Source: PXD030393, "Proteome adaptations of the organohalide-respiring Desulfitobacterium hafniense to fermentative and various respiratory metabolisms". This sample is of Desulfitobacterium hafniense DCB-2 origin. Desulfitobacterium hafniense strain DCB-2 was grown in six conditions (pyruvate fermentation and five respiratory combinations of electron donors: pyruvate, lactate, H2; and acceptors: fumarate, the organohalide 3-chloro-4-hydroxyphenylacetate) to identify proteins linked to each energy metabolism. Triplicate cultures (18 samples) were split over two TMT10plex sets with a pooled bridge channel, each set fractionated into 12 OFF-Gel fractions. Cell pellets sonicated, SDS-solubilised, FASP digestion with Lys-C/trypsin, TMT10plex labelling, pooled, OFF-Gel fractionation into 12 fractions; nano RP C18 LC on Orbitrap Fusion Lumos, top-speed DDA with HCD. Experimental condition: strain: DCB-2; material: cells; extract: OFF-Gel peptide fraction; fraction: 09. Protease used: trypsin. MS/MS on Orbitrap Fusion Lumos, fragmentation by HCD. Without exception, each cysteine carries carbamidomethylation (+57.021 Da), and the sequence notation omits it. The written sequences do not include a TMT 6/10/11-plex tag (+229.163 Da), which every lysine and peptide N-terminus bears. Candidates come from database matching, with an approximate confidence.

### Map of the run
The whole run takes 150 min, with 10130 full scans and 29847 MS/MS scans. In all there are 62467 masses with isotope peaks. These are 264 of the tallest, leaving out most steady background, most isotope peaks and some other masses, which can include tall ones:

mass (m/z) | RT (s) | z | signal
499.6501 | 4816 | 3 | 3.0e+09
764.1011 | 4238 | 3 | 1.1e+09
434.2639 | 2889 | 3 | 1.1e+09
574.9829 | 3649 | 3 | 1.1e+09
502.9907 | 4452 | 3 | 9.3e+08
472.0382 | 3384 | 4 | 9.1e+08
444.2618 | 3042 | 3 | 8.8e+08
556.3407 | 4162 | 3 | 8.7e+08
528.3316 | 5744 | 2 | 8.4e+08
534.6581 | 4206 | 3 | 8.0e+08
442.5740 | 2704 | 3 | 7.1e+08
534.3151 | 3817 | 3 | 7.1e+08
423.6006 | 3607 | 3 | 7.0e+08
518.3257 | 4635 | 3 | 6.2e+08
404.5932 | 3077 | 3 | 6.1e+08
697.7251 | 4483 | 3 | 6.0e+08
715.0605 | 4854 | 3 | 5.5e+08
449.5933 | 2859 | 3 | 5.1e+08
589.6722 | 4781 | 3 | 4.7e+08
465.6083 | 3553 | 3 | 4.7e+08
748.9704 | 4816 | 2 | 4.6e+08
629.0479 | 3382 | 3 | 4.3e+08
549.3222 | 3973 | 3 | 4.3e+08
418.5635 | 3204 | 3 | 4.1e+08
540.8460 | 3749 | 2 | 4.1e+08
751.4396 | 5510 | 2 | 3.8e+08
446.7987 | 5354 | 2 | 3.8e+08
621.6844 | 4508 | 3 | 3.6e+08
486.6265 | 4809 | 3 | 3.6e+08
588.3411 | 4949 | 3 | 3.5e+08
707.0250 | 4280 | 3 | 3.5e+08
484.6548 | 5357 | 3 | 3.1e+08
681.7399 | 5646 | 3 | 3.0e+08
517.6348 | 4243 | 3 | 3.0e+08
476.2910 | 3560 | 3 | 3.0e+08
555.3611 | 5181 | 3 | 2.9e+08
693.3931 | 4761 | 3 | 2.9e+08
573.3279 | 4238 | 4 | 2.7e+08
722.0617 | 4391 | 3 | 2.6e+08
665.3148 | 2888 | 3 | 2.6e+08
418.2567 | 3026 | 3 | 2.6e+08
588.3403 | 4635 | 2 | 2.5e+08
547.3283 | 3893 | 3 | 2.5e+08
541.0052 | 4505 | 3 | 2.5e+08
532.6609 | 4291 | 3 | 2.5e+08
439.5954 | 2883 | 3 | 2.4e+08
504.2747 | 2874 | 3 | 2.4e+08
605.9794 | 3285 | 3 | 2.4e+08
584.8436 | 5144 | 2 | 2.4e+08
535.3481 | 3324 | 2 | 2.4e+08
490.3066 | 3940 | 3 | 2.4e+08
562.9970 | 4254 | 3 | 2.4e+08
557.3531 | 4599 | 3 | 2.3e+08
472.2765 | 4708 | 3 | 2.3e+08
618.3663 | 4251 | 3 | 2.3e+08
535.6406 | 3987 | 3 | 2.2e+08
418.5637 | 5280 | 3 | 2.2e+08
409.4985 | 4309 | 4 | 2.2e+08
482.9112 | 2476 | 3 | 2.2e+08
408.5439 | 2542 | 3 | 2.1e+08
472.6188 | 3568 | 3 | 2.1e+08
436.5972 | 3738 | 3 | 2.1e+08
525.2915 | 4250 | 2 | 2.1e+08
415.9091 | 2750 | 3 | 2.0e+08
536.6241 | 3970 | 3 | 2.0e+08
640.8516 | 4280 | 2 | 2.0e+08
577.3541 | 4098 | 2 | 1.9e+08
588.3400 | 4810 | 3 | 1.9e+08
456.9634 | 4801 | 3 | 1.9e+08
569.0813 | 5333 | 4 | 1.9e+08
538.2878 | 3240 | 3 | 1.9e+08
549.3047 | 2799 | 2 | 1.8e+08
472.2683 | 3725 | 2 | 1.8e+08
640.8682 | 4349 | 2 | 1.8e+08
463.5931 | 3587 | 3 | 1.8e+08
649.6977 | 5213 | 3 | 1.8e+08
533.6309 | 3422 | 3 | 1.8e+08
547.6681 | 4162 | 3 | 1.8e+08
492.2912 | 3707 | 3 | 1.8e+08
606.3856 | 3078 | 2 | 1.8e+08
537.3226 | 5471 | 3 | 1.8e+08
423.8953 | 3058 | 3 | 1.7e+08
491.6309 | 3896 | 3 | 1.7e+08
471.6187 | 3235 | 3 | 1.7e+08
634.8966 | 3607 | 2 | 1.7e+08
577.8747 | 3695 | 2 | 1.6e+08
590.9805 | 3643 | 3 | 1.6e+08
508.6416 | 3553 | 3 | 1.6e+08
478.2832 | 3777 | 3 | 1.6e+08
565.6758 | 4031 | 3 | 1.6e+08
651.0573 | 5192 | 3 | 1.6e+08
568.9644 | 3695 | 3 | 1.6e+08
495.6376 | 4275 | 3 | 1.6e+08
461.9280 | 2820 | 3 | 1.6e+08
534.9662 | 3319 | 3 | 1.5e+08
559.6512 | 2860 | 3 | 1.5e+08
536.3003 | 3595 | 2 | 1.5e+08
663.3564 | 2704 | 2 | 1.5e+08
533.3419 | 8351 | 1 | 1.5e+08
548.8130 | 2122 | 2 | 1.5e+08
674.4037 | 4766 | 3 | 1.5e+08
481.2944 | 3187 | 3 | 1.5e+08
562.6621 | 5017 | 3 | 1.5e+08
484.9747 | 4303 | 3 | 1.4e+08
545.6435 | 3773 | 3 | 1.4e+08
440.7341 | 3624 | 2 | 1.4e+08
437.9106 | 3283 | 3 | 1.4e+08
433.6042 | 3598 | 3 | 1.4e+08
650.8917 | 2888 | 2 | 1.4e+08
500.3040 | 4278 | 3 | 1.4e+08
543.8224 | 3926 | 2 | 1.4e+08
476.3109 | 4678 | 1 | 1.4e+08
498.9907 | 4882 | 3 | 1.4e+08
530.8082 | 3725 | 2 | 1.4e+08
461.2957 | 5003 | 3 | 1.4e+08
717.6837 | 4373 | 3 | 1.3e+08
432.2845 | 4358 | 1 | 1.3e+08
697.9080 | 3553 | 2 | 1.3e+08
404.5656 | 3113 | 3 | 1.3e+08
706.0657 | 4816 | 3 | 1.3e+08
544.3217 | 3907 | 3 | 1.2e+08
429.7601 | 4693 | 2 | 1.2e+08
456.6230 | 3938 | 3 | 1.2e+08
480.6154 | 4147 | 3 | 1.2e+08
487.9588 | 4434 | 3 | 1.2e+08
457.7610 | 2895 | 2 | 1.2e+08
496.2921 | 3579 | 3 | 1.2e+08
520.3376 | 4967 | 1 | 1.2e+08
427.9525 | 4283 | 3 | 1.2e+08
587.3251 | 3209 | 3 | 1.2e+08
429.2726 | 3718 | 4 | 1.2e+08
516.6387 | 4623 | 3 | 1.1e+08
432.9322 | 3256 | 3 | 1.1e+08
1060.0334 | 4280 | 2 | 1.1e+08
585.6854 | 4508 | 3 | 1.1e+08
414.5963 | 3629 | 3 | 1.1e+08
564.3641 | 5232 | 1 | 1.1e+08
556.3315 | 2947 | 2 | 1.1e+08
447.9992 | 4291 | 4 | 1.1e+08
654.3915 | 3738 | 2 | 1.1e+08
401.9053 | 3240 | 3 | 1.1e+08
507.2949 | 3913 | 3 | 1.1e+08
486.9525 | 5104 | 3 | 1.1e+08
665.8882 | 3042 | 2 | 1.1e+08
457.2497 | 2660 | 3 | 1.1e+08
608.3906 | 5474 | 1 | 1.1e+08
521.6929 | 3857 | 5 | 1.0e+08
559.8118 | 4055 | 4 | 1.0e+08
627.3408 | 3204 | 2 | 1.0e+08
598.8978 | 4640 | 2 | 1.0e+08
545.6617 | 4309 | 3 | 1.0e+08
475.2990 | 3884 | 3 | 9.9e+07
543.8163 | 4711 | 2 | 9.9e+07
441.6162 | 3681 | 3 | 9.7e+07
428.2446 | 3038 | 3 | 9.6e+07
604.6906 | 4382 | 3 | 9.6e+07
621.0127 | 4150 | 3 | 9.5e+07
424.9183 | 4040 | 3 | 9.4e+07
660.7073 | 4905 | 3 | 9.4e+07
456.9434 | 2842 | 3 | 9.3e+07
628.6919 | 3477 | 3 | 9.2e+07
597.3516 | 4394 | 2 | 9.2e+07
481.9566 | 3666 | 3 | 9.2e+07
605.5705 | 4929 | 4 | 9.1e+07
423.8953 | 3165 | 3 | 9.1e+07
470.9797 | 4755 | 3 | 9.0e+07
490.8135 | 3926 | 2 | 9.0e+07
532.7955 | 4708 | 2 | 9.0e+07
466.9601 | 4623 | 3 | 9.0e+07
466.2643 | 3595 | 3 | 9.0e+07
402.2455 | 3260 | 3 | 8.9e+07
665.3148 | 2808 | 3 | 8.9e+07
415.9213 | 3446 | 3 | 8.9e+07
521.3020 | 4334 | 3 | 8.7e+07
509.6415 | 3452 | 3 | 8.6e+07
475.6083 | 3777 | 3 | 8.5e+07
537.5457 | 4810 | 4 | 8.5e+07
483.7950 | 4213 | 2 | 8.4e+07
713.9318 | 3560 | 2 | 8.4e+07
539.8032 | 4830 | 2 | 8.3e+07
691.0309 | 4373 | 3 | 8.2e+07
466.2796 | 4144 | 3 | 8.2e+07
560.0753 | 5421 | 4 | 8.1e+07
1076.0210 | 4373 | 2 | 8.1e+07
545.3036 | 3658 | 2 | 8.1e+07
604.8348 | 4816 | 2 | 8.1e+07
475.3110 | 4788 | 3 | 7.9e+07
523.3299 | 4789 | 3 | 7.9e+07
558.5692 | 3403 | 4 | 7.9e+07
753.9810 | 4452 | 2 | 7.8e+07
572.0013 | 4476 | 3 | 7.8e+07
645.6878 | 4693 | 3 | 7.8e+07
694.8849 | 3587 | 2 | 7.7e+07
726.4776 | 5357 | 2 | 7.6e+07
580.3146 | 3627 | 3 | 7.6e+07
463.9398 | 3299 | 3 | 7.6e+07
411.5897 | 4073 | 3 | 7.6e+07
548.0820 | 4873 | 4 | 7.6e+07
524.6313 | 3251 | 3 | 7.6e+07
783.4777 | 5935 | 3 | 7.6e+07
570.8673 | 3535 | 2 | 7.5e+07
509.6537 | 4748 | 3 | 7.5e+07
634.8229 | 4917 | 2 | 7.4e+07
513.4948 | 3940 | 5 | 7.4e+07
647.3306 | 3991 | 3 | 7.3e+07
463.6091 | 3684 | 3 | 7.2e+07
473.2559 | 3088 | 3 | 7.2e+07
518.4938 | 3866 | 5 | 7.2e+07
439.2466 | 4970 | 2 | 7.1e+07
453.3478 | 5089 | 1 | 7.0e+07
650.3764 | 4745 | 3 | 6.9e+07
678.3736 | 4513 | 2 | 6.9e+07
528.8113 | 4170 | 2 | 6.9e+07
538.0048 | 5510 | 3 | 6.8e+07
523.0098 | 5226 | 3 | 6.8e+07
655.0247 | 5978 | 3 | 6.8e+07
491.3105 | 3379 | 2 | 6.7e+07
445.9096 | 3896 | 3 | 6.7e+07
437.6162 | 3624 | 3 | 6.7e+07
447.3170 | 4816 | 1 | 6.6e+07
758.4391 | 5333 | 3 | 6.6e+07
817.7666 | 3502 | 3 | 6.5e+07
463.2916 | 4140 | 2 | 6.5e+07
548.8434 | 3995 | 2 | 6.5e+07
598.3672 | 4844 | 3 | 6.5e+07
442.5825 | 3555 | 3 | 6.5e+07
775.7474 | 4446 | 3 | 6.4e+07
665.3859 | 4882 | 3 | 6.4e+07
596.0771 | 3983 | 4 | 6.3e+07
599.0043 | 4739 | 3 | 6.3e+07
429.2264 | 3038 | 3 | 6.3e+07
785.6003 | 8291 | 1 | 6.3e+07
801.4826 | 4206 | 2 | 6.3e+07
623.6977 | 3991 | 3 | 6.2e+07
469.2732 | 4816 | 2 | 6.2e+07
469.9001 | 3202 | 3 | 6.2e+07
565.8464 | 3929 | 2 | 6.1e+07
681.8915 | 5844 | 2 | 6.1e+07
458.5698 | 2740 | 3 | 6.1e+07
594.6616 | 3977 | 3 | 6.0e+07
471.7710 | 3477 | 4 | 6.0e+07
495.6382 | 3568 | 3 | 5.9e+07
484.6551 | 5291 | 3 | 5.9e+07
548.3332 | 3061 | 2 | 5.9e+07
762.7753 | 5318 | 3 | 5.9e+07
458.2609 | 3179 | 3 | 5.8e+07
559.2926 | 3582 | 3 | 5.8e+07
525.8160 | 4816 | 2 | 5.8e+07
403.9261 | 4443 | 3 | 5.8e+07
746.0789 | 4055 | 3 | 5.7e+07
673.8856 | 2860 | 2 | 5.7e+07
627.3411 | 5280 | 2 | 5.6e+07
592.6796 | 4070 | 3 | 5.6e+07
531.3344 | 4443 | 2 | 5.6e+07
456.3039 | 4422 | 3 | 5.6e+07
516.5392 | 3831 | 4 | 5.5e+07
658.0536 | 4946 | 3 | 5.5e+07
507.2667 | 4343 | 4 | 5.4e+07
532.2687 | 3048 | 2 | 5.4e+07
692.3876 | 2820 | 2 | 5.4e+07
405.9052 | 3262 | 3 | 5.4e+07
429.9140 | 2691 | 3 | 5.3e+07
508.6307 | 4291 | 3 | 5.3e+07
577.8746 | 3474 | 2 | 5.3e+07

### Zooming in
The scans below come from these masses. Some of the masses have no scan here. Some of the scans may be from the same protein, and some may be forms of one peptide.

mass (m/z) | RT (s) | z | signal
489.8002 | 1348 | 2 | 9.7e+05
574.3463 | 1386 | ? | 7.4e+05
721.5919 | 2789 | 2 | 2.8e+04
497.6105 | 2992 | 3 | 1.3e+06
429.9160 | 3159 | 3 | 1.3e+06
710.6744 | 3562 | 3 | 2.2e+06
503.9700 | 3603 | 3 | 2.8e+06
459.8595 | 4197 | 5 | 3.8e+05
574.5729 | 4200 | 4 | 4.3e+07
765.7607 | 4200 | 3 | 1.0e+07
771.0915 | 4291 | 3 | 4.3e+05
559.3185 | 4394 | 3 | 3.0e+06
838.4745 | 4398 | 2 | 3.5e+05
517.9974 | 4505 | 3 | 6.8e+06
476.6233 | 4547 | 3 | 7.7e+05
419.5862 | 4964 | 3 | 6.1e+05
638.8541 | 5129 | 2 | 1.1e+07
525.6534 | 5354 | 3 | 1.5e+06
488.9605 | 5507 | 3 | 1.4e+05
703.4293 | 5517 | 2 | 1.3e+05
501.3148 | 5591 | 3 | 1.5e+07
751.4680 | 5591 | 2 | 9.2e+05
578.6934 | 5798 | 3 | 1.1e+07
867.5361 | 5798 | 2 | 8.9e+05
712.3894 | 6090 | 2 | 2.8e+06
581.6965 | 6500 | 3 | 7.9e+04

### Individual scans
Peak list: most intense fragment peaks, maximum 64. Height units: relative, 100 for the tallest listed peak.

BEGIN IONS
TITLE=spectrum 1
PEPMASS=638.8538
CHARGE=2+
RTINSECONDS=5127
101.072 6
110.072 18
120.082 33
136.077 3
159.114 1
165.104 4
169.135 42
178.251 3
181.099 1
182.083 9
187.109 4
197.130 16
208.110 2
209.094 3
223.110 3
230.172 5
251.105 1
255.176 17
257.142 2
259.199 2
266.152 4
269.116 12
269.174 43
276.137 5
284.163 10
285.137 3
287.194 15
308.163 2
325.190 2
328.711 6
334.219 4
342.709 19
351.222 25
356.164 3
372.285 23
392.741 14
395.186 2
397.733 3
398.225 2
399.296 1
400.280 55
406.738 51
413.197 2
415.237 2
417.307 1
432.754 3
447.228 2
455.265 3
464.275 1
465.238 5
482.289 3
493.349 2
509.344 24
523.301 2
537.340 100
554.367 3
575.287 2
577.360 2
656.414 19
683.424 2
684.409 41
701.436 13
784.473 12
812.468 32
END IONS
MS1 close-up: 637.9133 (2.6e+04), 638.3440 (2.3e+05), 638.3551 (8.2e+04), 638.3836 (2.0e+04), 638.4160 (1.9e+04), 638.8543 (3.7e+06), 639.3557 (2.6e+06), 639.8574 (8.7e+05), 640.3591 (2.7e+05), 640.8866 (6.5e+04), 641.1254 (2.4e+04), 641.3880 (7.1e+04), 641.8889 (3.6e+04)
Ion assignments:
- 182.083: y1
- 269.116: y2
- 465.238: y4
- 287.194: b1
- 400.280: b2
- 537.340: b3
- 684.409: b4
- 342.709: b4^2+
- 812.468: b5
- 406.738: b5^2+
- 455.265: b6^2+
- 251.105: y2-18
- 447.228: y4-18
- 575.287: y5-18
- 397.733: b5-18^2+
- 398.225: b5-17^2+
- 259.199: a1
- 372.285: a2
- 509.344: a3
- 656.414: a4
- 784.473: a5
- 159.114: internal VS-28
- 169.135: internal PV-28
- 187.109: internal VS
- 197.130: internal PV
- 257.142: internal HF-28
- 266.152: internal PVS-18
- 276.137: internal FQ
- 284.163: internal PVS
- 285.137: internal HF
- 325.190: internal QPV
- 413.197: internal HFQ
- 101.072: imm. Q
- 110.072: imm. H
- 120.082: imm. F
- 136.077: imm. Y
- 230.172: whole tag
Shortlist:
  GIHFQPVSY (0.99)

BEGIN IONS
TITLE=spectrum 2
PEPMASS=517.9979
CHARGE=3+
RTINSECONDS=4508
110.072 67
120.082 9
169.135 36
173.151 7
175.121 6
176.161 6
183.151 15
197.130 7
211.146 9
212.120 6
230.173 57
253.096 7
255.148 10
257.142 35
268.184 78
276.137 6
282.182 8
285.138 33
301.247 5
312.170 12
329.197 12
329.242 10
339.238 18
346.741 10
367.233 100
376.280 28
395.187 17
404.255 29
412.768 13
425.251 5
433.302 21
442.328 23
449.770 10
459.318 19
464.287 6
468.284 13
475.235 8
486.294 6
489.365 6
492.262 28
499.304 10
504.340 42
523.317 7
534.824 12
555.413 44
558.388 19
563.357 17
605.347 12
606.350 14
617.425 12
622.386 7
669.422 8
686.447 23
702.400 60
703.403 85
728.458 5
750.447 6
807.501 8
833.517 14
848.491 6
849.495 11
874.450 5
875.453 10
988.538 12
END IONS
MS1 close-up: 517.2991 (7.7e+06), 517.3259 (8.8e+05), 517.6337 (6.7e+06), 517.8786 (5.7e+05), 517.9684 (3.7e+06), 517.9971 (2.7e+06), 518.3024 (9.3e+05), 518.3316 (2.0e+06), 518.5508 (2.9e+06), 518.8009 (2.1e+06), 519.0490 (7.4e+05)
Ion assignments:
- 376.280: y1
- 433.302: y2
- 504.340: y3
- 617.425: y4
- 329.242: b1
- 442.328: b2
- 555.413: b3
- 346.741: b4^2+
- 807.501: b5
- 404.255: b5^2+
- 468.284: b6^2+
- 728.458: y5-17
- 301.247: a1
- 110.072: imm. H
- 230.173: whole tag
Shortlist:
  VILHDQIAGK (0.99)
Probable co-eluting peptide: HPVLGDPLYGPR, 3+, precursor 517.30. Ions: y1 175.121, y3 329.197, b2 464.287, y4 492.262, b3 563.357, y5 605.347, y6 702.400, b6 848.491, y8 874.450

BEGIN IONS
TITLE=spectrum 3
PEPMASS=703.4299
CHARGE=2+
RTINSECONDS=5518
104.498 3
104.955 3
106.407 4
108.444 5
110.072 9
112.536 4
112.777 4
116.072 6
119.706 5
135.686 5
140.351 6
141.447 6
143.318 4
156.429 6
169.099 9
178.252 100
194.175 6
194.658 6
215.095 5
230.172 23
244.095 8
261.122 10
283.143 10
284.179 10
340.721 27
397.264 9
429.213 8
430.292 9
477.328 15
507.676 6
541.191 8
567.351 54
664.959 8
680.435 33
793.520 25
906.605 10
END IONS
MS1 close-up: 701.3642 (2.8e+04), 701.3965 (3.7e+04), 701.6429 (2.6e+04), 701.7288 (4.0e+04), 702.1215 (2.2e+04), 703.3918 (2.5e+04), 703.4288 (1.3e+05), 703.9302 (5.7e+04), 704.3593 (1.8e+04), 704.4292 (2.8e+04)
Ion assignments:
- 261.122: y2
- 429.213: y4
- 430.292: b2
- 567.351: b3
- 680.435: b4
- 793.520: b5
- 397.264: b5^2+
- 906.605: b6
- 244.095: y2-17
- 283.143: internal PAN
- 110.072: imm. H
- 230.172: whole tag
Shortlist:
  LSHILLAPANQ (0.99)

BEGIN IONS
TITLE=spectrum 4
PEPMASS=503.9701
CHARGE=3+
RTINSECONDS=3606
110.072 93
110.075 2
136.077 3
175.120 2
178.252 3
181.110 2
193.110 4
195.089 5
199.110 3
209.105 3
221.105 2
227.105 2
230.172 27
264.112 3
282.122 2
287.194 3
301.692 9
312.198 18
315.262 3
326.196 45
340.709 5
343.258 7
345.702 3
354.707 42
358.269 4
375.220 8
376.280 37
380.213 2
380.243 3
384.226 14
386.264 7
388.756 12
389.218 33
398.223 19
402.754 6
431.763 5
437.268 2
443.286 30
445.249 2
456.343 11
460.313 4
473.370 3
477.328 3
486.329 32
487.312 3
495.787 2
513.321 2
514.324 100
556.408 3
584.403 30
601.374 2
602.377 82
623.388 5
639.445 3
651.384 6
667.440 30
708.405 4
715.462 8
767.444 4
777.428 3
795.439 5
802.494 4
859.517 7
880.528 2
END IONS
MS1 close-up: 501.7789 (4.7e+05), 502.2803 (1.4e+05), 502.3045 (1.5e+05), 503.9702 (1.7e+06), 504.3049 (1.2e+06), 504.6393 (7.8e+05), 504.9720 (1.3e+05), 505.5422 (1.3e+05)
Ion assignments:
- 376.280: y1
- 602.377: y3
- 301.692: y3^2+
- 715.462: y4
- 802.494: y5
- 859.517: y6
- 287.194: b1
- 386.264: b2
- 443.286: b3
- 514.324: b4
- 651.384: b5
- 326.196: b5^2+
- 708.405: b6
- 354.707: b6^2+
- 795.439: b7
- 398.223: b7^2+
- 487.312: y2-18
- 345.702: b6-18^2+
- 777.428: b7-18
- 389.218: b7-18^2+
- 358.269: a2
- 486.329: a4
- 623.388: a5
- 767.444: a7
- 181.110: internal AH-28
- 195.089: internal HG
- 199.110: internal PQ(+0.98)-28
- 209.105: internal AH
- 227.105: internal PQ(+0.98)
- 264.112: internal HGS-18
- 282.122: internal HGS
- 110.072: imm. H
- 230.172: whole tag
Shortlist:
  GVGAHGSLPQ(+0.98)K (0.90)

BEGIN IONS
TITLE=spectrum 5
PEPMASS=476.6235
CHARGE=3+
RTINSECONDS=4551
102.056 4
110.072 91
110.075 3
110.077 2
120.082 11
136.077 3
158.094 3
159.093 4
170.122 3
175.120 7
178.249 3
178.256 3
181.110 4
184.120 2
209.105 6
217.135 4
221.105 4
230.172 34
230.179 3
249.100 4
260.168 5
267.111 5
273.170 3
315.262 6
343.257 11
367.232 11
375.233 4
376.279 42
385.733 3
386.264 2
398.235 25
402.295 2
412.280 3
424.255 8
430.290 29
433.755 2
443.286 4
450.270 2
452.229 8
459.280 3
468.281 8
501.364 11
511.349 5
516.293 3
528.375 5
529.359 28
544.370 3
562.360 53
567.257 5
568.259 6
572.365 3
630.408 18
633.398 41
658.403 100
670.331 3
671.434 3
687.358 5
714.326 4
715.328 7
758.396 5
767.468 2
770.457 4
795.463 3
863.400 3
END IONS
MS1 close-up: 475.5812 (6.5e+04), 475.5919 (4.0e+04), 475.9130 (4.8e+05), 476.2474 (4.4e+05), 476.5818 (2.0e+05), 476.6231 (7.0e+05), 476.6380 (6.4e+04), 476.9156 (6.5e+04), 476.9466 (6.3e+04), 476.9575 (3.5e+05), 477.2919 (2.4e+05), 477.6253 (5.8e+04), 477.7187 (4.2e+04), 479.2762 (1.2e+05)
Ion assignments:
- 376.279: y1
- 562.360: y2
- 633.398: y3
- 770.457: y4
- 385.733: y4^2+
- 343.257: b1
- 430.290: b2
- 529.359: b3
- 658.403: b4
- 795.463: b5
- 398.235: b5^2+
- 433.755: b6^2+
- 273.170: y2-17^2+
- 412.280: b2-18
- 511.349: b3-18
- 315.262: a1
- 402.295: a2
- 501.364: a3
- 630.408: a4
- 767.468: a5
- 181.110: internal HA-28
- 209.105: internal HA
- 249.100: internal EH-18
- 267.111: internal EH
- 102.056: imm. E
- 110.072: imm. H
- 159.093: imm. W
- 230.172: whole tag
Shortlist:
  ISVEHAWK (0.99)

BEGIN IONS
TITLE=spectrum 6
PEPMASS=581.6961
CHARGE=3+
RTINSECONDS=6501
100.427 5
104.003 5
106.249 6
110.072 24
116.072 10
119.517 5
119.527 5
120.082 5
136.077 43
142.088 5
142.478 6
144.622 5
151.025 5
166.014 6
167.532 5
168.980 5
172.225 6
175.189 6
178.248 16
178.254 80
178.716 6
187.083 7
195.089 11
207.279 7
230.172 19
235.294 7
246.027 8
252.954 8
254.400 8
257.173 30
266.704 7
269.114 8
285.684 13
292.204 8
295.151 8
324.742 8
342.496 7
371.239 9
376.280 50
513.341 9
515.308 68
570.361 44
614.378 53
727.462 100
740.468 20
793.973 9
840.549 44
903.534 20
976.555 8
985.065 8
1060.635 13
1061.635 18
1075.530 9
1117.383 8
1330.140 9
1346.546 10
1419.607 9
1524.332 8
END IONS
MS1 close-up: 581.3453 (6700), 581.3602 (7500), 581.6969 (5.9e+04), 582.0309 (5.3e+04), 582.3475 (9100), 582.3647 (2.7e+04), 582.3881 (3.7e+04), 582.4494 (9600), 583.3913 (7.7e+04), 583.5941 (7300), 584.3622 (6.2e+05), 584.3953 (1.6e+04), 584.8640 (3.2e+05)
Ion assignments:
- 376.280: y1
- 513.341: y2
- 257.173: y2^2+
- 570.361: y3
- 285.684: y3^2+
- 740.468: y5
- 903.534: y6
- 515.308: b3
- 614.378: b4
- 727.462: b5
- 840.549: b6
- 1060.635: b8
- 195.089: internal GH
- 110.072: imm. H
- 136.077: imm. Y
- 230.172: whole tag
Shortlist:
  IGDVLLYGLGHK (0.99)

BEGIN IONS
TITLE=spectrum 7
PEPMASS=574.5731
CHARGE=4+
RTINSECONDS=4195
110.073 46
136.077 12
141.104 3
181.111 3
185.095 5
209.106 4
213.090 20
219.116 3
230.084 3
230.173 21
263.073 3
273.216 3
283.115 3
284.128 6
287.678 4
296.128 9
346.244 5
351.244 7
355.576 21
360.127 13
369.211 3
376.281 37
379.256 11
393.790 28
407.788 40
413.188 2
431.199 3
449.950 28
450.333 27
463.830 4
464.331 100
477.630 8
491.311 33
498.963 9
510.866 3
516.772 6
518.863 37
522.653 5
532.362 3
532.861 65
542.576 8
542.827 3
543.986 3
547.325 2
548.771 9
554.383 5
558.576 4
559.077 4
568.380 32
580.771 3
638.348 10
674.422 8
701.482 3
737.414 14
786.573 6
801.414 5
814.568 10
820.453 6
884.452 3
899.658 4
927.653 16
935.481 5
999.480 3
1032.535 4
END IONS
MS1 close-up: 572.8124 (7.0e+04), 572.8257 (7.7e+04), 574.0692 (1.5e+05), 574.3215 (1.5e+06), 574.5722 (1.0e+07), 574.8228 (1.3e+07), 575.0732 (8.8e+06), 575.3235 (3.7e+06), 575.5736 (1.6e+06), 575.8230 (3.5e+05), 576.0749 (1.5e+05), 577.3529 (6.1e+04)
Ion assignments:
- 376.281: y1
- 491.311: y2
- 638.348: y3
- 801.414: y4
- 580.771: y7^2+
- 701.482: b3
- 351.244: b3^2+
- 814.568: b4
- 407.788: b4^2+
- 927.653: b5
- 464.331: b5^2+
- 532.861: b6^2+
- 355.576: b6^3+
- 568.380: b7^2+
- 379.256: b7^3+
- 674.422: b9^2+
- 449.950: b9^3+
- 498.963: b10^3+
- 737.414: y4-64
- 884.452: y5-64
- 999.480: y6-64
- 548.771: y7-64^2+
- 786.573: a4
- 899.658: a5
- 558.576: parent-64^4+
- 181.111: internal HA-28
- 185.095: internal PD-28
- 209.106: internal HA
- 213.090: internal PD
- 263.073: internal DM(+15.99)
- 284.128: internal APD
- 360.127: internal PDM(+15.99)
- 110.073: imm. H
- 136.077: imm. Y
- 230.173: whole tag
Shortlist:
  KGGLLHAPDM(+15.99)YM(+15.99)DK (0.99)

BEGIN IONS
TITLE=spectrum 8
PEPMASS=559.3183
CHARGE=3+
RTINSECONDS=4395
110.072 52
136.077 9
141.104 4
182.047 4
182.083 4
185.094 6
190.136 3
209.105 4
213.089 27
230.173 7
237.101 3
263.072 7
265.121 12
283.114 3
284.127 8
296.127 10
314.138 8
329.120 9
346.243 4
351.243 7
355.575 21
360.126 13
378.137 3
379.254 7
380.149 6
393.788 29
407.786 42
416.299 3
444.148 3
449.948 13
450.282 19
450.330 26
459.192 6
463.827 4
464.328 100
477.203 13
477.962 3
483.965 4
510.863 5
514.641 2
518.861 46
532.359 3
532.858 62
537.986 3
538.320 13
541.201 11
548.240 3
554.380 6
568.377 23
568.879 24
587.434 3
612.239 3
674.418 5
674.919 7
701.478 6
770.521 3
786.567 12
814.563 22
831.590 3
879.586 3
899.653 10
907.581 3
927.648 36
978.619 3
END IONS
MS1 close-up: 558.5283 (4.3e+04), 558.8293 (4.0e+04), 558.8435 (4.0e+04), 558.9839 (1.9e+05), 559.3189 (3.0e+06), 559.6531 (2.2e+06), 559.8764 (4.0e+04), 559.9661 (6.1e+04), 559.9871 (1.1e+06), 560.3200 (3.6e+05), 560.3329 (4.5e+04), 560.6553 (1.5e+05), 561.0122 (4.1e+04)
Relative to scan 7, the neutral mass is about 619.33 Da lighter. Shared peaks include scan 7's b3^2+, b4, b4^2+, b5, b5^2+, b6^2+, b7^2+ and b9^2+. Moved by the same mass: that scan's y4 to 182.083 (y1 here).
Ion assignments:
- 182.083: y1
- 329.120: y2
- 444.148: y3
- 541.201: y4
- 612.239: y5
- 587.434: b1
- 701.478: b3
- 351.243: b3^2+
- 814.563: b4
- 407.786: b4^2+
- 927.648: b5
- 464.328: b5^2+
- 532.858: b6^2+
- 568.377: b7^2+
- 674.418: b9^2+
- 265.121: y2-64
- 380.149: y3-64
- 477.203: y4-64
- 548.240: y5-64
- 786.567: a4
- 899.653: a5
- 537.986: parent-64^3+
- 185.094: internal PD-28
- 209.105: internal HA
- 213.089: internal PD
- 263.072: internal DM(+15.99)
- 284.127: internal APD
- 360.126: internal PDM(+15.99)
- 110.072: imm. H
- 136.077: imm. Y
- 230.173: whole tag
- 568.879: b7^2+ 13C
- 674.919: b9^2+ 13C
Shortlist:
  KGGLLHAPDM(+15.99)Y (0.99)

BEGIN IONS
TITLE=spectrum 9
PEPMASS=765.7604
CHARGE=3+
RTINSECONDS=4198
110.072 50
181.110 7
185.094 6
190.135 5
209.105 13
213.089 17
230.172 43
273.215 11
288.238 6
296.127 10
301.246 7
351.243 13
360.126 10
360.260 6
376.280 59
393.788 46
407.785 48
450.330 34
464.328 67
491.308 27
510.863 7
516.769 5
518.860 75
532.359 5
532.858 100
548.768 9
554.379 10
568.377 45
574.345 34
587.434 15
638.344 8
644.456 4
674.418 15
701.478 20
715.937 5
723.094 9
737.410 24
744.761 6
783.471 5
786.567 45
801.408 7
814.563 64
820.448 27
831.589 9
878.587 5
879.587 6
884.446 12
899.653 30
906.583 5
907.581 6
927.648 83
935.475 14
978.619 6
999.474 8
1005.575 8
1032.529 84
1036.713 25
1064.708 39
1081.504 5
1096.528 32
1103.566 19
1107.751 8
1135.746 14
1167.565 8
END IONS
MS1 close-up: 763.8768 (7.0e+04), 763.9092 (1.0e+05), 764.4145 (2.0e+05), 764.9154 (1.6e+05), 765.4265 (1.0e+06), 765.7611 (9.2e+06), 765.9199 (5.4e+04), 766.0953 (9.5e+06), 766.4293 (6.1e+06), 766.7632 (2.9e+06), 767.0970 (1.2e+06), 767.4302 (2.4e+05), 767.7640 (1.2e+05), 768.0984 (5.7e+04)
The same neutral mass as scan 7, at another charge and at about the same time. The peaks in common include that scan's b5^2+, b6^2+, b7^2+, b9^2+, y1, y2, y3 and y4.
Ion assignments:
- 376.280: y1
- 491.308: y2
- 638.344: y3
- 801.408: y4
- 587.434: b1
- 644.456: b2
- 701.478: b3
- 351.243: b3^2+
- 814.563: b4
- 407.785: b4^2+
- 927.648: b5
- 464.328: b5^2+
- 1064.708: b6
- 532.858: b6^2+
- 1135.746: b7
- 568.377: b7^2+
- 674.418: b9^2+
- 574.345: y3-64
- 737.410: y4-64
- 884.446: y5-64
- 999.474: y6-64
- 1096.528: y7-64
- 1167.565: y8-64
- 786.567: a4
- 899.653: a5
- 1036.713: a6
- 1107.751: a7
- 181.110: internal HA-28
- 185.094: internal PD-28
- 209.105: internal HA
- 213.089: internal PD
- 360.126: internal PDM(+15.99)
- 110.072: imm. H
- 230.172: whole tag
Shortlist:
  KGGLLHAPDM(+15.99)YM(+15.99)DK (0.99)

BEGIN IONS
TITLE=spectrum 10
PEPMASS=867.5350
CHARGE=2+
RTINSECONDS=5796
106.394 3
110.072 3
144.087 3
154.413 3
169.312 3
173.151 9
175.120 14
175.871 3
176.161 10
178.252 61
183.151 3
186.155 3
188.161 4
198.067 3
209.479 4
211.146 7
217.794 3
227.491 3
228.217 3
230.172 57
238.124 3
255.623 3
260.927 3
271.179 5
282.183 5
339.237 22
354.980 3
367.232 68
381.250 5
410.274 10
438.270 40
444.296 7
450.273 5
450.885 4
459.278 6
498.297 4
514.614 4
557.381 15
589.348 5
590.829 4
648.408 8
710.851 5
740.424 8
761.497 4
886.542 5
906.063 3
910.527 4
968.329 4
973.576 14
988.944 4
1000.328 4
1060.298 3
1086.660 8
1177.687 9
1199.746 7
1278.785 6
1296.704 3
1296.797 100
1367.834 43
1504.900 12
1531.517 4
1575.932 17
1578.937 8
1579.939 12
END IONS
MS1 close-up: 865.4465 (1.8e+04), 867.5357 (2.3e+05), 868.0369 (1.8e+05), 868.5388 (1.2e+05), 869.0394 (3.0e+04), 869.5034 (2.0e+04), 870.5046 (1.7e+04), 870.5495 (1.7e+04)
Ion assignments:
- 175.120: y1
- 444.296: y4
- 557.381: y5
- 886.542: y8
- 973.576: y9
- 1086.660: y10
- 1199.746: y11
- 1296.797: y12
- 1367.834: y13
- 367.232: b1
- 438.270: b2
- 648.408: b4
- 761.497: b5
- 1177.687: b9
- 589.348: b9^2+
- 271.179: y2-17
- 1278.785: y12-18
- 459.278: b7-18^2+
- 339.237: a1
- 410.274: a2
- 183.151: internal PL-28
- 211.146: internal PL
- 282.183: internal APL
- 498.297: internal PLISS
- 110.072: imm. H
- 230.172: whole tag
Shortlist:
  HAPLISSIEIGVIR (0.99)

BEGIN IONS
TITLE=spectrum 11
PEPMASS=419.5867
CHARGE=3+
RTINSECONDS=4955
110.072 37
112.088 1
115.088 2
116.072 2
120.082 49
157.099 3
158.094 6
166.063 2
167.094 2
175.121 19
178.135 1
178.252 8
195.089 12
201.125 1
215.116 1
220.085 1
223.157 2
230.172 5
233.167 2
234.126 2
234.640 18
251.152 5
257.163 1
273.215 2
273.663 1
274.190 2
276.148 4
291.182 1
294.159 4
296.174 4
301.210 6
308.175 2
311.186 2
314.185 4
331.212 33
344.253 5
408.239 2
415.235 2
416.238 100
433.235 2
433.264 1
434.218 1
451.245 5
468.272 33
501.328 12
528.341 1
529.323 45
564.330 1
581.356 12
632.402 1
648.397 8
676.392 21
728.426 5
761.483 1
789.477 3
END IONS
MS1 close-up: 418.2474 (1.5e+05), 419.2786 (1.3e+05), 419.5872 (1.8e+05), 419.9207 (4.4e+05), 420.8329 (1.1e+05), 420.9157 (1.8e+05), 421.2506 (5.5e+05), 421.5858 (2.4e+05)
Ion assignments:
- 175.121: y1
- 274.190: y2
- 331.212: y3
- 468.272: y4
- 234.640: y4^2+
- 581.356: y5
- 291.182: y5^2+
- 728.426: y6
- 301.210: b1
- 416.238: b2
- 529.323: b3
- 676.392: b4
- 789.477: b5
- 158.094: y1-17
- 257.163: y2-17
- 314.185: y3-17
- 451.245: y4-17
- 564.330: y5-17
- 273.215: a1
- 501.328: a3
- 648.397: a4
- 761.483: a5
- 157.099: internal GV
- 167.094: internal HG-28
- 195.089: internal HG
- 223.157: internal LH-28
- 251.152: internal LH
- 294.159: internal HGV
- 308.175: internal LHG
- 110.072: imm. H
- 112.088: imm. R-17
- 120.082: imm. F
- 230.172: whole tag
Shortlist:
  ADIFLHGVR (0.99)

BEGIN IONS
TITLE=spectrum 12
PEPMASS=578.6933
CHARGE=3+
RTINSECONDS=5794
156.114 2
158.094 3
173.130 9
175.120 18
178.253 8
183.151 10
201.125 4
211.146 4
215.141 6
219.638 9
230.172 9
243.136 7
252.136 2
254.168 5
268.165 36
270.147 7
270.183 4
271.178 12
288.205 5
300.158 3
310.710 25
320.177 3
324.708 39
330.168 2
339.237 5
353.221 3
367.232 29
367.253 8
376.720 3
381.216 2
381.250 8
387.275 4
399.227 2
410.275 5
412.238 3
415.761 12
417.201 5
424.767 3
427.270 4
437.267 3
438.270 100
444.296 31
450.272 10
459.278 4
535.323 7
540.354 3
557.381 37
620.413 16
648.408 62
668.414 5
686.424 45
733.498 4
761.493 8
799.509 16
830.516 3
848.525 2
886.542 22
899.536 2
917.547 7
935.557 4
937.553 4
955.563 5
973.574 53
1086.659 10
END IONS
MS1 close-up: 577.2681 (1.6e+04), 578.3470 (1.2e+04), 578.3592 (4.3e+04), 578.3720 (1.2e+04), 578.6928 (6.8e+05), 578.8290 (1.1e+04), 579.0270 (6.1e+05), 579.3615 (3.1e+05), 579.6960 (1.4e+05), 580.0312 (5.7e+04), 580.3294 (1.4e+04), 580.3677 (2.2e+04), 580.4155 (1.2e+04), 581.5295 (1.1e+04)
The same neutral mass as scan 10, at another charge and at about the same time. Shared peaks include that scan's b4, b5, y1, y4, y5, y8, y9 and y10.
Ion assignments:
- 175.120: y1
- 288.205: y2
- 387.275: y3
- 444.296: y4
- 557.381: y5
- 686.424: y6
- 799.509: y7
- 886.542: y8
- 973.574: y9
- 1086.659: y10
- 367.232: b1
- 438.270: b2
- 219.638: b2^2+
- 535.323: b3
- 268.165: b3^2+
- 648.408: b4
- 324.708: b4^2+
- 761.493: b5
- 381.250: b5^2+
- 848.525: b6
- 424.767: b6^2+
- 935.557: b7
- 158.094: y1-17
- 271.178: y2-17
- 427.270: y4-17
- 540.354: y5-17
- 668.414: y6-18
- 955.563: y9-18
- 830.516: b6-18
- 415.761: b6-18^2+
- 917.547: b7-18
- 459.278: b7-18^2+
- 339.237: a1
- 410.275: a2
- 620.413: a4
- 733.498: a5
- 173.130: internal IS-28
- 183.151: internal PL-28
- 201.125: internal IS
- 211.146: internal PL
- 215.141: internal IE-28
- 243.136: internal IE
- 270.183: internal IGV
- 300.158: internal EIG
- 330.168: internal SIE
- 399.227: internal EIGV
- 417.201: internal SSIE
- 230.172: whole tag
Shortlist:
  HAPLISSIEIGVIR (0.99)

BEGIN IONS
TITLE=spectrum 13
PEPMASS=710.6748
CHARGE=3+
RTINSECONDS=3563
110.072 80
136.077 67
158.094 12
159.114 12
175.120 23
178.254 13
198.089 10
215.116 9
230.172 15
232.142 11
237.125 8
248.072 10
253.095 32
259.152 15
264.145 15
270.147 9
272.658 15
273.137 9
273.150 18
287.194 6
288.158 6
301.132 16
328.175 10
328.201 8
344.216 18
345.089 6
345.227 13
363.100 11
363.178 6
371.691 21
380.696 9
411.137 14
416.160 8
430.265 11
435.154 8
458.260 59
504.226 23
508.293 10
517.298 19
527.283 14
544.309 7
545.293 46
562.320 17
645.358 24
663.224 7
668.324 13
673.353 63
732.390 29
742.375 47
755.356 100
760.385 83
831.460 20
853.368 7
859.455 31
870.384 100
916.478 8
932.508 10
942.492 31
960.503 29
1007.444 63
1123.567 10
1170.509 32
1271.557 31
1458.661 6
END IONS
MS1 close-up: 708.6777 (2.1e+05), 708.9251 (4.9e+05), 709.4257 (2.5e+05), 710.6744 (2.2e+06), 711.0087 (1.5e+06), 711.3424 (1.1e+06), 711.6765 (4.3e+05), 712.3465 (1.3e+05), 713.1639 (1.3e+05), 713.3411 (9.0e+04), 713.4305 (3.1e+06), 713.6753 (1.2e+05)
Ion assignments:
- 175.120: y1
- 232.142: y2
- 345.227: y3
- 508.293: y4
- 668.324: y5
- 755.356: y6
- 870.384: y7
- 1007.444: y8
- 504.226: y8^2+
- 1170.509: y9
- 1271.557: y10
- 287.194: b1
- 344.216: b2
- 458.260: b3
- 545.293: b4
- 673.353: b5
- 760.385: b6
- 859.455: b7
- 960.503: b8
- 1123.567: b9
- 158.094: y1-17
- 215.116: y2-17
- 328.201: y3-17
- 527.283: b4-18
- 742.375: b6-18
- 942.492: b8-18
- 430.265: a3
- 517.298: a4
- 645.358: a5
- 732.390: a6
- 831.460: a7
- 932.508: a8
- 248.072: internal SC
- 253.095: internal HD
- 270.147: internal SVT-18
- 273.137: internal YH-28
- 288.158: internal SVT
- 301.132: internal YH
- 345.089: internal DSC-18
- 363.100: internal DSC
- 411.137: internal SCY
- 416.160: internal YHD
- 110.072: imm. H
- 136.077: imm. Y
- 230.172: whole tag
Shortlist:
  GGNSQSVTYHDSCYLGR (0.99)

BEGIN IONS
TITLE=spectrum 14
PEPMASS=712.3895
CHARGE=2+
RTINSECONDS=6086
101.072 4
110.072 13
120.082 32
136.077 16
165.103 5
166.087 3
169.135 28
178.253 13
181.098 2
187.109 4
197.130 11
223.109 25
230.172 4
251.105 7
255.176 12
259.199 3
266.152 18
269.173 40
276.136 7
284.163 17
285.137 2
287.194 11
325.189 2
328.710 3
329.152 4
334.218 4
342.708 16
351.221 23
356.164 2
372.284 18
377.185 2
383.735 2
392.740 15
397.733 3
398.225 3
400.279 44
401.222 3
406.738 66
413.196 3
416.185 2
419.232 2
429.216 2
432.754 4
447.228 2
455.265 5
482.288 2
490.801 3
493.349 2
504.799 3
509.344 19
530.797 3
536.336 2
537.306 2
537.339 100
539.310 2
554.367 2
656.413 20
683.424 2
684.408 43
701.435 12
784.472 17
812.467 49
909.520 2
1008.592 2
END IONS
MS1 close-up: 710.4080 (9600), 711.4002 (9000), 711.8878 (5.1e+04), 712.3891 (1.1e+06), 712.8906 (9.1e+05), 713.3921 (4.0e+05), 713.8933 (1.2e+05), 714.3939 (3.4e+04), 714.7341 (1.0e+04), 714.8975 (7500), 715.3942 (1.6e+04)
Against scan 1, the neutral mass is about 147.07 Da heavier. The peaks in common include scan 1's b1, b2, b3, b4, b5, b5^2+ and b6^2+. Moved by the same mass: scan 1's y1 to 329.152 (y2 here), y2 to 416.185 (y3 here).
Ion assignments:
- 166.087: y1
- 329.152: y2
- 416.185: y3
- 287.194: b1
- 400.279: b2
- 537.339: b3
- 684.408: b4
- 812.467: b5
- 406.738: b5^2+
- 909.520: b6
- 455.265: b6^2+
- 1008.592: b7
- 504.799: b7^2+
- 397.733: b5-18^2+
- 398.225: b5-17^2+
- 539.310: b8-18^2+
- 259.199: a1
- 372.284: a2
- 509.344: a3
- 656.413: a4
- 784.472: a5
- 169.135: internal PV-28
- 187.109: internal VS
- 197.130: internal PV
- 223.109: internal SY-28
- 251.105: internal SY
- 266.152: internal PVS-18
- 276.136: internal FQ
- 284.163: internal PVS
- 285.137: internal HF
- 325.189: internal QPV
- 413.196: internal HFQ
- 447.228: internal PVSY
- 101.072: imm. Q
- 110.072: imm. H
- 120.082: imm. F
- 136.077: imm. Y
- 230.172: whole tag
Shortlist:
  GIHFQPVSYF (0.99)

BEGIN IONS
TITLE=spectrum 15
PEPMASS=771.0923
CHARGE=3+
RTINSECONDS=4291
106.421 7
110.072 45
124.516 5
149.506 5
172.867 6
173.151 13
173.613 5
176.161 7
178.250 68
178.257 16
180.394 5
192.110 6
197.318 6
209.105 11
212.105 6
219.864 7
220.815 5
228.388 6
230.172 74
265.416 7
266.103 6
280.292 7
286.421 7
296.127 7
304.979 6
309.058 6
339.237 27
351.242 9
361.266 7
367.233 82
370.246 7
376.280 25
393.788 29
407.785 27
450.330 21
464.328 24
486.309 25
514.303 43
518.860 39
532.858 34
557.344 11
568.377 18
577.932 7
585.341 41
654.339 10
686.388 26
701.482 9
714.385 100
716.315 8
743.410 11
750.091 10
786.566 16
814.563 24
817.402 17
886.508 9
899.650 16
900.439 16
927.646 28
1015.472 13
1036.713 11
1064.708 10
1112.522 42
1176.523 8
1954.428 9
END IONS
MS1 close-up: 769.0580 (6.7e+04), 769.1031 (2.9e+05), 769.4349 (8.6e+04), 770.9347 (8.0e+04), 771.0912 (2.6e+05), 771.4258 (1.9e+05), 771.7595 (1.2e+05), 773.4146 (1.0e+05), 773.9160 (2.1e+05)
Relative to scan 7, this peptide measures about 15.99 Da heavier. Recurring here: that scan's b3^2+, b4, b4^2+, b5, b5^2+, b6^2+, b7^2+ and y1. Moved by the same mass: scan 7's y3 to 654.339, y4 to 817.402.
Ion assignments:
- 376.280: y1
- 654.339: y3
- 817.402: y4
- 1176.523: y7
- 701.482: b3
- 351.242: b3^2+
- 814.563: b4
- 407.785: b4^2+
- 927.646: b5
- 464.328: b5^2+
- 1064.708: b6
- 532.858: b6^2+
- 568.377: b7^2+
- 900.439: y5-64
- 1015.472: y6-64
- 1112.522: y7-64
- 786.566: a4
- 899.650: a5
- 1036.713: a6
- 110.072: imm. H
- 230.172: whole tag
Shortlist:
  KGGLLHAPDM(+15.99)YM(+31.99)DK (0.75)
  KGGLLHAP(+15.99)DMYM(+31.99)DK (0.10)
Same sequence; the site is what is uncertain.

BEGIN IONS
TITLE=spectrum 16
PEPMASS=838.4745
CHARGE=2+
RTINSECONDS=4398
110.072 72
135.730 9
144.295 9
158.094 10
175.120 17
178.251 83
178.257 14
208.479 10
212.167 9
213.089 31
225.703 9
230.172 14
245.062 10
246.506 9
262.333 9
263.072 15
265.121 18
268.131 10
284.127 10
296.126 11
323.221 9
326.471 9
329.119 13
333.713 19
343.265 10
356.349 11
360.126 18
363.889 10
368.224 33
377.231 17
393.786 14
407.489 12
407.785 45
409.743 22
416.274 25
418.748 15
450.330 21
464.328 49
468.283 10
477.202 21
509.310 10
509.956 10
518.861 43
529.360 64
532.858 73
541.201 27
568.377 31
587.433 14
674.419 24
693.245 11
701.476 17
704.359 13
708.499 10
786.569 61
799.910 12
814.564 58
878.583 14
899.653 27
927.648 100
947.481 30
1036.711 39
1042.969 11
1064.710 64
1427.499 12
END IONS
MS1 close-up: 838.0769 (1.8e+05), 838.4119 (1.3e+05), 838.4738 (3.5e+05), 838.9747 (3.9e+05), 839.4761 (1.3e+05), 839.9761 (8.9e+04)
The same neutral mass as scan 8, at another charge and at about the same time. Shared peaks include that scan's b4, b5, b5^2+, b6^2+, b7^2+, b9^2+, y2 and y4.
Ion assignments:
- 329.119: y2
- 541.201: y4
- 587.433: b1
- 701.476: b3
- 814.564: b4
- 927.648: b5
- 464.328: b5^2+
- 1064.710: b6
- 532.858: b6^2+
- 568.377: b7^2+
- 674.419: b9^2+
- 265.121: y2-64
- 477.202: y4-64
- 786.569: a4
- 899.653: a5
- 1036.711: a6
- 284.127: internal APD
- 360.126: internal PDM(+15.99)
- 110.072: imm. H
- 230.172: whole tag
Shortlist:
  KGGLLHAPDM(+15.99)Y (0.99)

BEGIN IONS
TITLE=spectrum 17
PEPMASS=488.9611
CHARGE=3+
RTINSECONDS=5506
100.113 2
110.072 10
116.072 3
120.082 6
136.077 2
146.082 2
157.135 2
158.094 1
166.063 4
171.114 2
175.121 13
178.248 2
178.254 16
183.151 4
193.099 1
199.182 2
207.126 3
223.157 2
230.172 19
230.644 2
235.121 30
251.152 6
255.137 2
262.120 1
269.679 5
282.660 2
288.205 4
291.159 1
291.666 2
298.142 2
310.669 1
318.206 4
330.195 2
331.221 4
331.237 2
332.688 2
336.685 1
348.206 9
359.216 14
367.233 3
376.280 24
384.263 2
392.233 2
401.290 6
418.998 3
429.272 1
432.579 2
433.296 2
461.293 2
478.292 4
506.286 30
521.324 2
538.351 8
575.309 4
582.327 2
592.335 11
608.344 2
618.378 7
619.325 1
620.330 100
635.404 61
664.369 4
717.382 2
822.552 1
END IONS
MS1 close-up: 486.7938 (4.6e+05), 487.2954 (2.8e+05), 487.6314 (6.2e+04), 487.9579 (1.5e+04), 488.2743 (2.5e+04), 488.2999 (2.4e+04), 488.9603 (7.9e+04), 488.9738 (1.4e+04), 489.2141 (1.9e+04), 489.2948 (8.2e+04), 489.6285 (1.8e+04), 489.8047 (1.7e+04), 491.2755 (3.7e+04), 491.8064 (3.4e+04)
Ion assignments:
- 175.121: y1
- 288.205: y2
- 401.290: y3
- 538.351: y4
- 269.679: y4^2+
- 635.404: y5
- 318.206: y5^2+
- 359.216: b1
- 506.286: b2
- 620.330: b3
- 717.382: b4
- 158.094: y1-17
- 384.263: y3-17
- 521.324: y4-17
- 618.378: y5-17
- 331.221: a1
- 478.292: a2
- 592.335: a3
- 207.126: internal PH-28
- 223.157: internal HL-28
- 235.121: internal PH
- 251.152: internal HL
- 262.120: internal FN
- 348.206: internal LPH
- 461.293: internal LPHL
- 110.072: imm. H
- 120.082: imm. F
- 230.172: whole tag
Shortlist:
  Q(+0.98)FNPLPHLIR (0.99)

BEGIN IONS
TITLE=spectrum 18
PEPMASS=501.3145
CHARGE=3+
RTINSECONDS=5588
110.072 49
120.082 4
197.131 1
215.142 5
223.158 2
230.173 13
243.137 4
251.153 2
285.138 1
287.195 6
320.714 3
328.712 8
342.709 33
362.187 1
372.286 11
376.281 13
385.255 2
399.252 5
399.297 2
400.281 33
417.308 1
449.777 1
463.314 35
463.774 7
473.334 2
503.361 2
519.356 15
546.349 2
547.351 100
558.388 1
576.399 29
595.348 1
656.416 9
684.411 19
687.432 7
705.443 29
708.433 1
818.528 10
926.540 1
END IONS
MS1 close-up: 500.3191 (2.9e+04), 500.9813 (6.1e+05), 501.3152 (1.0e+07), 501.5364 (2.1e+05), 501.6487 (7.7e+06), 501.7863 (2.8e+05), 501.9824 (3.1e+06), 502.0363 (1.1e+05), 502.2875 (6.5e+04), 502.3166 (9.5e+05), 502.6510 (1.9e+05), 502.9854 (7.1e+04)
Ion assignments:
- 376.281: y1
- 463.314: y2
- 576.399: y3
- 705.443: y4
- 818.528: y5
- 287.195: b1
- 400.281: b2
- 547.351: b3
- 684.411: b4
- 342.709: b4^2+
- 399.252: b5^2+
- 926.540: b6
- 463.774: b6^2+
- 223.158: y2-18^2+
- 558.388: y3-18
- 687.432: y4-18
- 372.286: a2
- 519.356: a3
- 656.416: a4
- 215.142: internal LE-28
- 243.137: internal LE
- 251.153: internal HL
- 285.138: internal FH
- 110.072: imm. H
- 120.082: imm. F
- 230.173: whole tag
Shortlist:
  GIFHLELSK (0.99)

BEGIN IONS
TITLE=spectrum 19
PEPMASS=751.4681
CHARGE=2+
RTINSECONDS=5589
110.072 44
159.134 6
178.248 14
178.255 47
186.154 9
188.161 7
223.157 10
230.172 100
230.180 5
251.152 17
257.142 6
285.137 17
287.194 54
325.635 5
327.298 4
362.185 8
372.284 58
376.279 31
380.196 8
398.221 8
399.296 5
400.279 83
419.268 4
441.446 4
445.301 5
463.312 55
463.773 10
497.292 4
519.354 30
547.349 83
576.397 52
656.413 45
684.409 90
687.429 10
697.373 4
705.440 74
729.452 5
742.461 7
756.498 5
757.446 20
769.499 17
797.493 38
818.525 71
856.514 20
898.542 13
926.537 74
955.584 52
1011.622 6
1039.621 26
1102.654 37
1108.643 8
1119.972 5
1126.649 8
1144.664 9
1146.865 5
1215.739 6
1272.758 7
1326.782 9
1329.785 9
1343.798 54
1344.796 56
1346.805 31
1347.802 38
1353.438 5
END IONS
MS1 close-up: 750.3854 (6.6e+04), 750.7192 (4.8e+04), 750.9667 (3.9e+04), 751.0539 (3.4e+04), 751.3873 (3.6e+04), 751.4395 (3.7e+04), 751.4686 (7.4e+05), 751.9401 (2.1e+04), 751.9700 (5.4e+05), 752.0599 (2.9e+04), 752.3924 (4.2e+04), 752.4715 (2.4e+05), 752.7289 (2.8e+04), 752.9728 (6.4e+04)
Same neutral mass as scan 18, in a different charge state and at about the same time. Shared peaks include that scan's b4, b6, b6^2+, y1, y2, y3, y4 and y5.
Ion assignments:
- 376.279: y1
- 463.312: y2
- 576.397: y3
- 705.440: y4
- 818.525: y5
- 955.584: y6
- 1102.654: y7
- 1215.739: y8
- 287.194: b1
- 400.279: b2
- 547.349: b3
- 684.409: b4
- 797.493: b5
- 926.537: b6
- 463.773: b6^2+
- 1039.621: b7
- 1126.649: b8
- 445.301: y2-18
- 687.429: y4-18
- 1108.643: b8-18
- 372.284: a2
- 519.354: a3
- 656.413: a4
- 769.499: a5
- 898.542: a6
- 1011.622: a7
- 742.461: parent-18^2+
- 223.157: internal HL-28
- 251.152: internal HL
- 257.142: internal FH-28
- 285.137: internal FH
- 362.185: internal HLE-18
- 380.196: internal HLE
- 398.221: internal IFH
- 110.072: imm. H
- 230.172: whole tag
Shortlist:
  GIFHLELSK (0.99)

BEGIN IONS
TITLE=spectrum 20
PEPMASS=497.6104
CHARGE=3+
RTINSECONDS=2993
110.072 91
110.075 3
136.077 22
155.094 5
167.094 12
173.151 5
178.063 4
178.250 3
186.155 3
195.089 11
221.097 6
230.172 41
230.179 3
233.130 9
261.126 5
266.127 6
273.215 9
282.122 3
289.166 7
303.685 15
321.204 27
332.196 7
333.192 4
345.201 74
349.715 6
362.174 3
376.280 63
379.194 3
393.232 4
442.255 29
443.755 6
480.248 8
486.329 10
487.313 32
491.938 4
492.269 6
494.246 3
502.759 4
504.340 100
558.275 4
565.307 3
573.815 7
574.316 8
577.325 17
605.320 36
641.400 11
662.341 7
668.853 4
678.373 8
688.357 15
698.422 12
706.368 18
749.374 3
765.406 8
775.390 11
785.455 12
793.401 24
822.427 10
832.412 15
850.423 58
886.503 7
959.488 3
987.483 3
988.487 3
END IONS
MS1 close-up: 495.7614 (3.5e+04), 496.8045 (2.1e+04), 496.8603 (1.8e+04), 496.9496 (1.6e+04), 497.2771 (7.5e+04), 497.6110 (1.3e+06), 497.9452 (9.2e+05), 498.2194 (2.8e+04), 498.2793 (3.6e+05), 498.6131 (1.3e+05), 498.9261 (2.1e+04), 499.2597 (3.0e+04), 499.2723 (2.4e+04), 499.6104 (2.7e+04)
Ion assignments:
- 376.280: y1
- 504.340: y2
- 641.400: y3
- 321.204: y3^2+
- 698.422: y4
- 349.715: y4^2+
- 785.455: y5
- 393.232: y5^2+
- 886.503: y6
- 443.755: y6^2+
- 573.815: y8^2+
- 345.201: b1
- 442.255: b2
- 605.320: b3
- 706.368: b4
- 793.401: b5
- 850.423: b6
- 987.483: b7
- 494.246: b7^2+
- 558.275: b8^2+
- 486.329: y2-18
- 487.313: y2-17
- 565.307: y8-17^2+
- 688.357: b4-18
- 775.390: b5-18
- 832.412: b6-18
- 577.325: a3
- 678.373: a4
- 765.406: a5
- 822.427: a6
- 959.488: a7
- 491.938: parent-17^3+
- 167.094: internal GH-28
- 195.089: internal GH
- 233.130: internal PY-28
- 261.126: internal PY
- 266.127: internal HQ
- 282.122: internal SGH
- 362.174: internal PYT
- 110.072: imm. H
- 136.077: imm. Y
- 230.172: whole tag
- 492.269: parent-17^3+ 13C
- 574.316: y8^2+ 13C
- 988.487: b7 13C
Shortlist:
  DPYTSGHQK (0.99)

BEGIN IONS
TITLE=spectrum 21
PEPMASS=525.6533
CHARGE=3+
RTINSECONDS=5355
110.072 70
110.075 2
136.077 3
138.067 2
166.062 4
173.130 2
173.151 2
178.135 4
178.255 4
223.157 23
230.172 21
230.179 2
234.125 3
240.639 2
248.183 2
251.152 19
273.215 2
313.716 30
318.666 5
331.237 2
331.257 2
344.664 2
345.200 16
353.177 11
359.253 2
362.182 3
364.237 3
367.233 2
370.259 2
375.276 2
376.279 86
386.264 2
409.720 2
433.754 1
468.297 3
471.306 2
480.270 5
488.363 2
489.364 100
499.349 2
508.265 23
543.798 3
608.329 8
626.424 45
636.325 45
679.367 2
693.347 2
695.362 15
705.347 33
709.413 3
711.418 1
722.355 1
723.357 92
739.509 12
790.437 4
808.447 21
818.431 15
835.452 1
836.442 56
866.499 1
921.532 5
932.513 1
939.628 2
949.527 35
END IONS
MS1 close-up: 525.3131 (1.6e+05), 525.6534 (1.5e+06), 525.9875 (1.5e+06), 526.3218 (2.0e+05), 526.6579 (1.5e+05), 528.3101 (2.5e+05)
Ion assignments:
- 376.279: y1
- 489.364: y2
- 626.424: y3
- 313.716: y3^2+
- 739.509: y4
- 370.259: y4^2+
- 939.628: y6
- 345.200: b1
- 508.265: b2
- 636.325: b3
- 723.357: b4
- 836.442: b5
- 949.527: b6
- 543.798: b7^2+
- 359.253: y1-17
- 705.347: b4-18
- 818.431: b5-18
- 480.270: a2
- 608.329: a3
- 695.362: a4
- 808.447: a5
- 921.532: a6
- 223.157: internal LH-28
- 251.152: internal LH
- 364.237: internal LLH
- 110.072: imm. H
- 136.077: imm. Y
- 230.172: whole tag
Shortlist:
  DYQSLLHIK (0.99)

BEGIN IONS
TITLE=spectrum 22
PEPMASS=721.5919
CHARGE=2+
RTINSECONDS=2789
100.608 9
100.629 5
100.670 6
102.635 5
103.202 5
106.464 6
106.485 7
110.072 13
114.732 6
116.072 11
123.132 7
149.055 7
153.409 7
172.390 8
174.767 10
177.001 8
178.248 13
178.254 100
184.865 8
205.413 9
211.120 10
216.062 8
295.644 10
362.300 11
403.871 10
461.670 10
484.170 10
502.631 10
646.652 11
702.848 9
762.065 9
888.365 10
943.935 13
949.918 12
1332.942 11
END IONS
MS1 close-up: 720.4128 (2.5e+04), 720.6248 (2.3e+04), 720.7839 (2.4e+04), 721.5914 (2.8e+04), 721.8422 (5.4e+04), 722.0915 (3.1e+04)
Ion assignments: nothing assigned
Shortlist: not identified

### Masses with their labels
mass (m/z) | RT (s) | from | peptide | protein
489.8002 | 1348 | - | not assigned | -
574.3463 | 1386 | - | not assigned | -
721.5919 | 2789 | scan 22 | not assigned | -
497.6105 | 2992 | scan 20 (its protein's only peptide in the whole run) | DPYTSGHQK | Putative PAS/PAC sensor protein (B8FPD5) (rests on one peptide)
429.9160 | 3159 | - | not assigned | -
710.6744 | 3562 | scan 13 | GGNSQSVTYHDSCYLGR | 4Fe-4S ferredoxin-type domain-containing protein (B8FXG4)
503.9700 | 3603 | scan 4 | GVGAHGSLPQ(+0.98)K | Dipeptidase (B8FX75)
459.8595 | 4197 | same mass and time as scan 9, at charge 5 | KGGLLHAPDM(+15.99)YM(+15.99)DK | Fructose-1,6-bisphosphatase (B8FZ80)
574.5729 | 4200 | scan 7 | KGGLLHAPDM(+15.99)YM(+15.99)DK | Fructose-1,6-bisphosphatase (B8FZ80)
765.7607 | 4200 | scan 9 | KGGLLHAPDM(+15.99)YM(+15.99)DK | Fructose-1,6-bisphosphatase (B8FZ80)
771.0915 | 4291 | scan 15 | KGGLLHAPDM(+15.99)YM(+31.99)DK (site uncertain) | Fructose-1,6-bisphosphatase (B8FZ80)
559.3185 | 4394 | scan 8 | KGGLLHAPDM(+15.99)Y | Fructose-1,6-bisphosphatase (B8FZ80)
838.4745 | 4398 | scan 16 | KGGLLHAPDM(+15.99)Y | Fructose-1,6-bisphosphatase (B8FZ80)
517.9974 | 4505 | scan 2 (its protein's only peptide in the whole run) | VILHDQIAGK | addA (rests on one peptide)
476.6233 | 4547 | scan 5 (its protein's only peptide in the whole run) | ISVEHAWK | D-3-phosphoglycerate dehydrogenase (B8FWT1) (rests on one peptide)
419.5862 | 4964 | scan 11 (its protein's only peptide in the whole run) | ADIFLHGVR | UvrABC system protein A (B8FST5) (rests on one peptide)
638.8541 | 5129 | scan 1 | GIHFQPVSY | Radical SAM domain protein (B8G0A3)
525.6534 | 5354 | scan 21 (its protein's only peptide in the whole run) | DYQSLLHIK | Adenine DNA glycosylase (B8FVN1) (rests on one peptide)
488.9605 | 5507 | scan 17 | Q(+0.98)FNPLPHLIR | Dipeptidase (B8FX75)
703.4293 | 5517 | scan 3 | LSHILLAPANQ | 4Fe-4S ferredoxin-type domain-containing protein (B8FXG4)
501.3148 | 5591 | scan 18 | GIFHLELSK | Dipeptidase (B8FX75)
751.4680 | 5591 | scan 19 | GIFHLELSK | Dipeptidase (B8FX75)
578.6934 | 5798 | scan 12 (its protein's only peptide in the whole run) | HAPLISSIEIGVIR | atpC (rests on one peptide)
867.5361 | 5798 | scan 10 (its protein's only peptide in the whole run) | HAPLISSIEIGVIR | atpC (rests on one peptide)
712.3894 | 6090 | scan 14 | GIHFQPVSYF | Radical SAM domain protein (B8G0A3)
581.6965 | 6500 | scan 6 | IGDVLLYGLGHK | 4Fe-4S ferredoxin-type domain-containing protein (B8FXG4)

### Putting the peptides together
- Scans 1 and 14: 2 peptides of Radical SAM domain protein (Dhaf_3141, B8G0A3). These scans cover residues 265-274 of its 441 residues.
- Scans 3, 6 and 13: 3 peptides of 4Fe-4S ferredoxin-type domain-containing protein (Dhaf_2860, B8FXG4). These scans cover residues 54-65, 227-237 and 579-595 of its 699 residues.
- Scans 4, 17, 18 and 19: 3 peptides of Dipeptidase (Dhaf_2770, B8FX75). These scans cover residues 187-205 and 265-275 of its 467 residues.
- Scans 7, 8, 9, 15 and 16: 2 peptides of Fructose-1,6-bisphosphatase (Dhaf_4837, B8FZ80). These scans cover residues 115-128 of its 330 residues.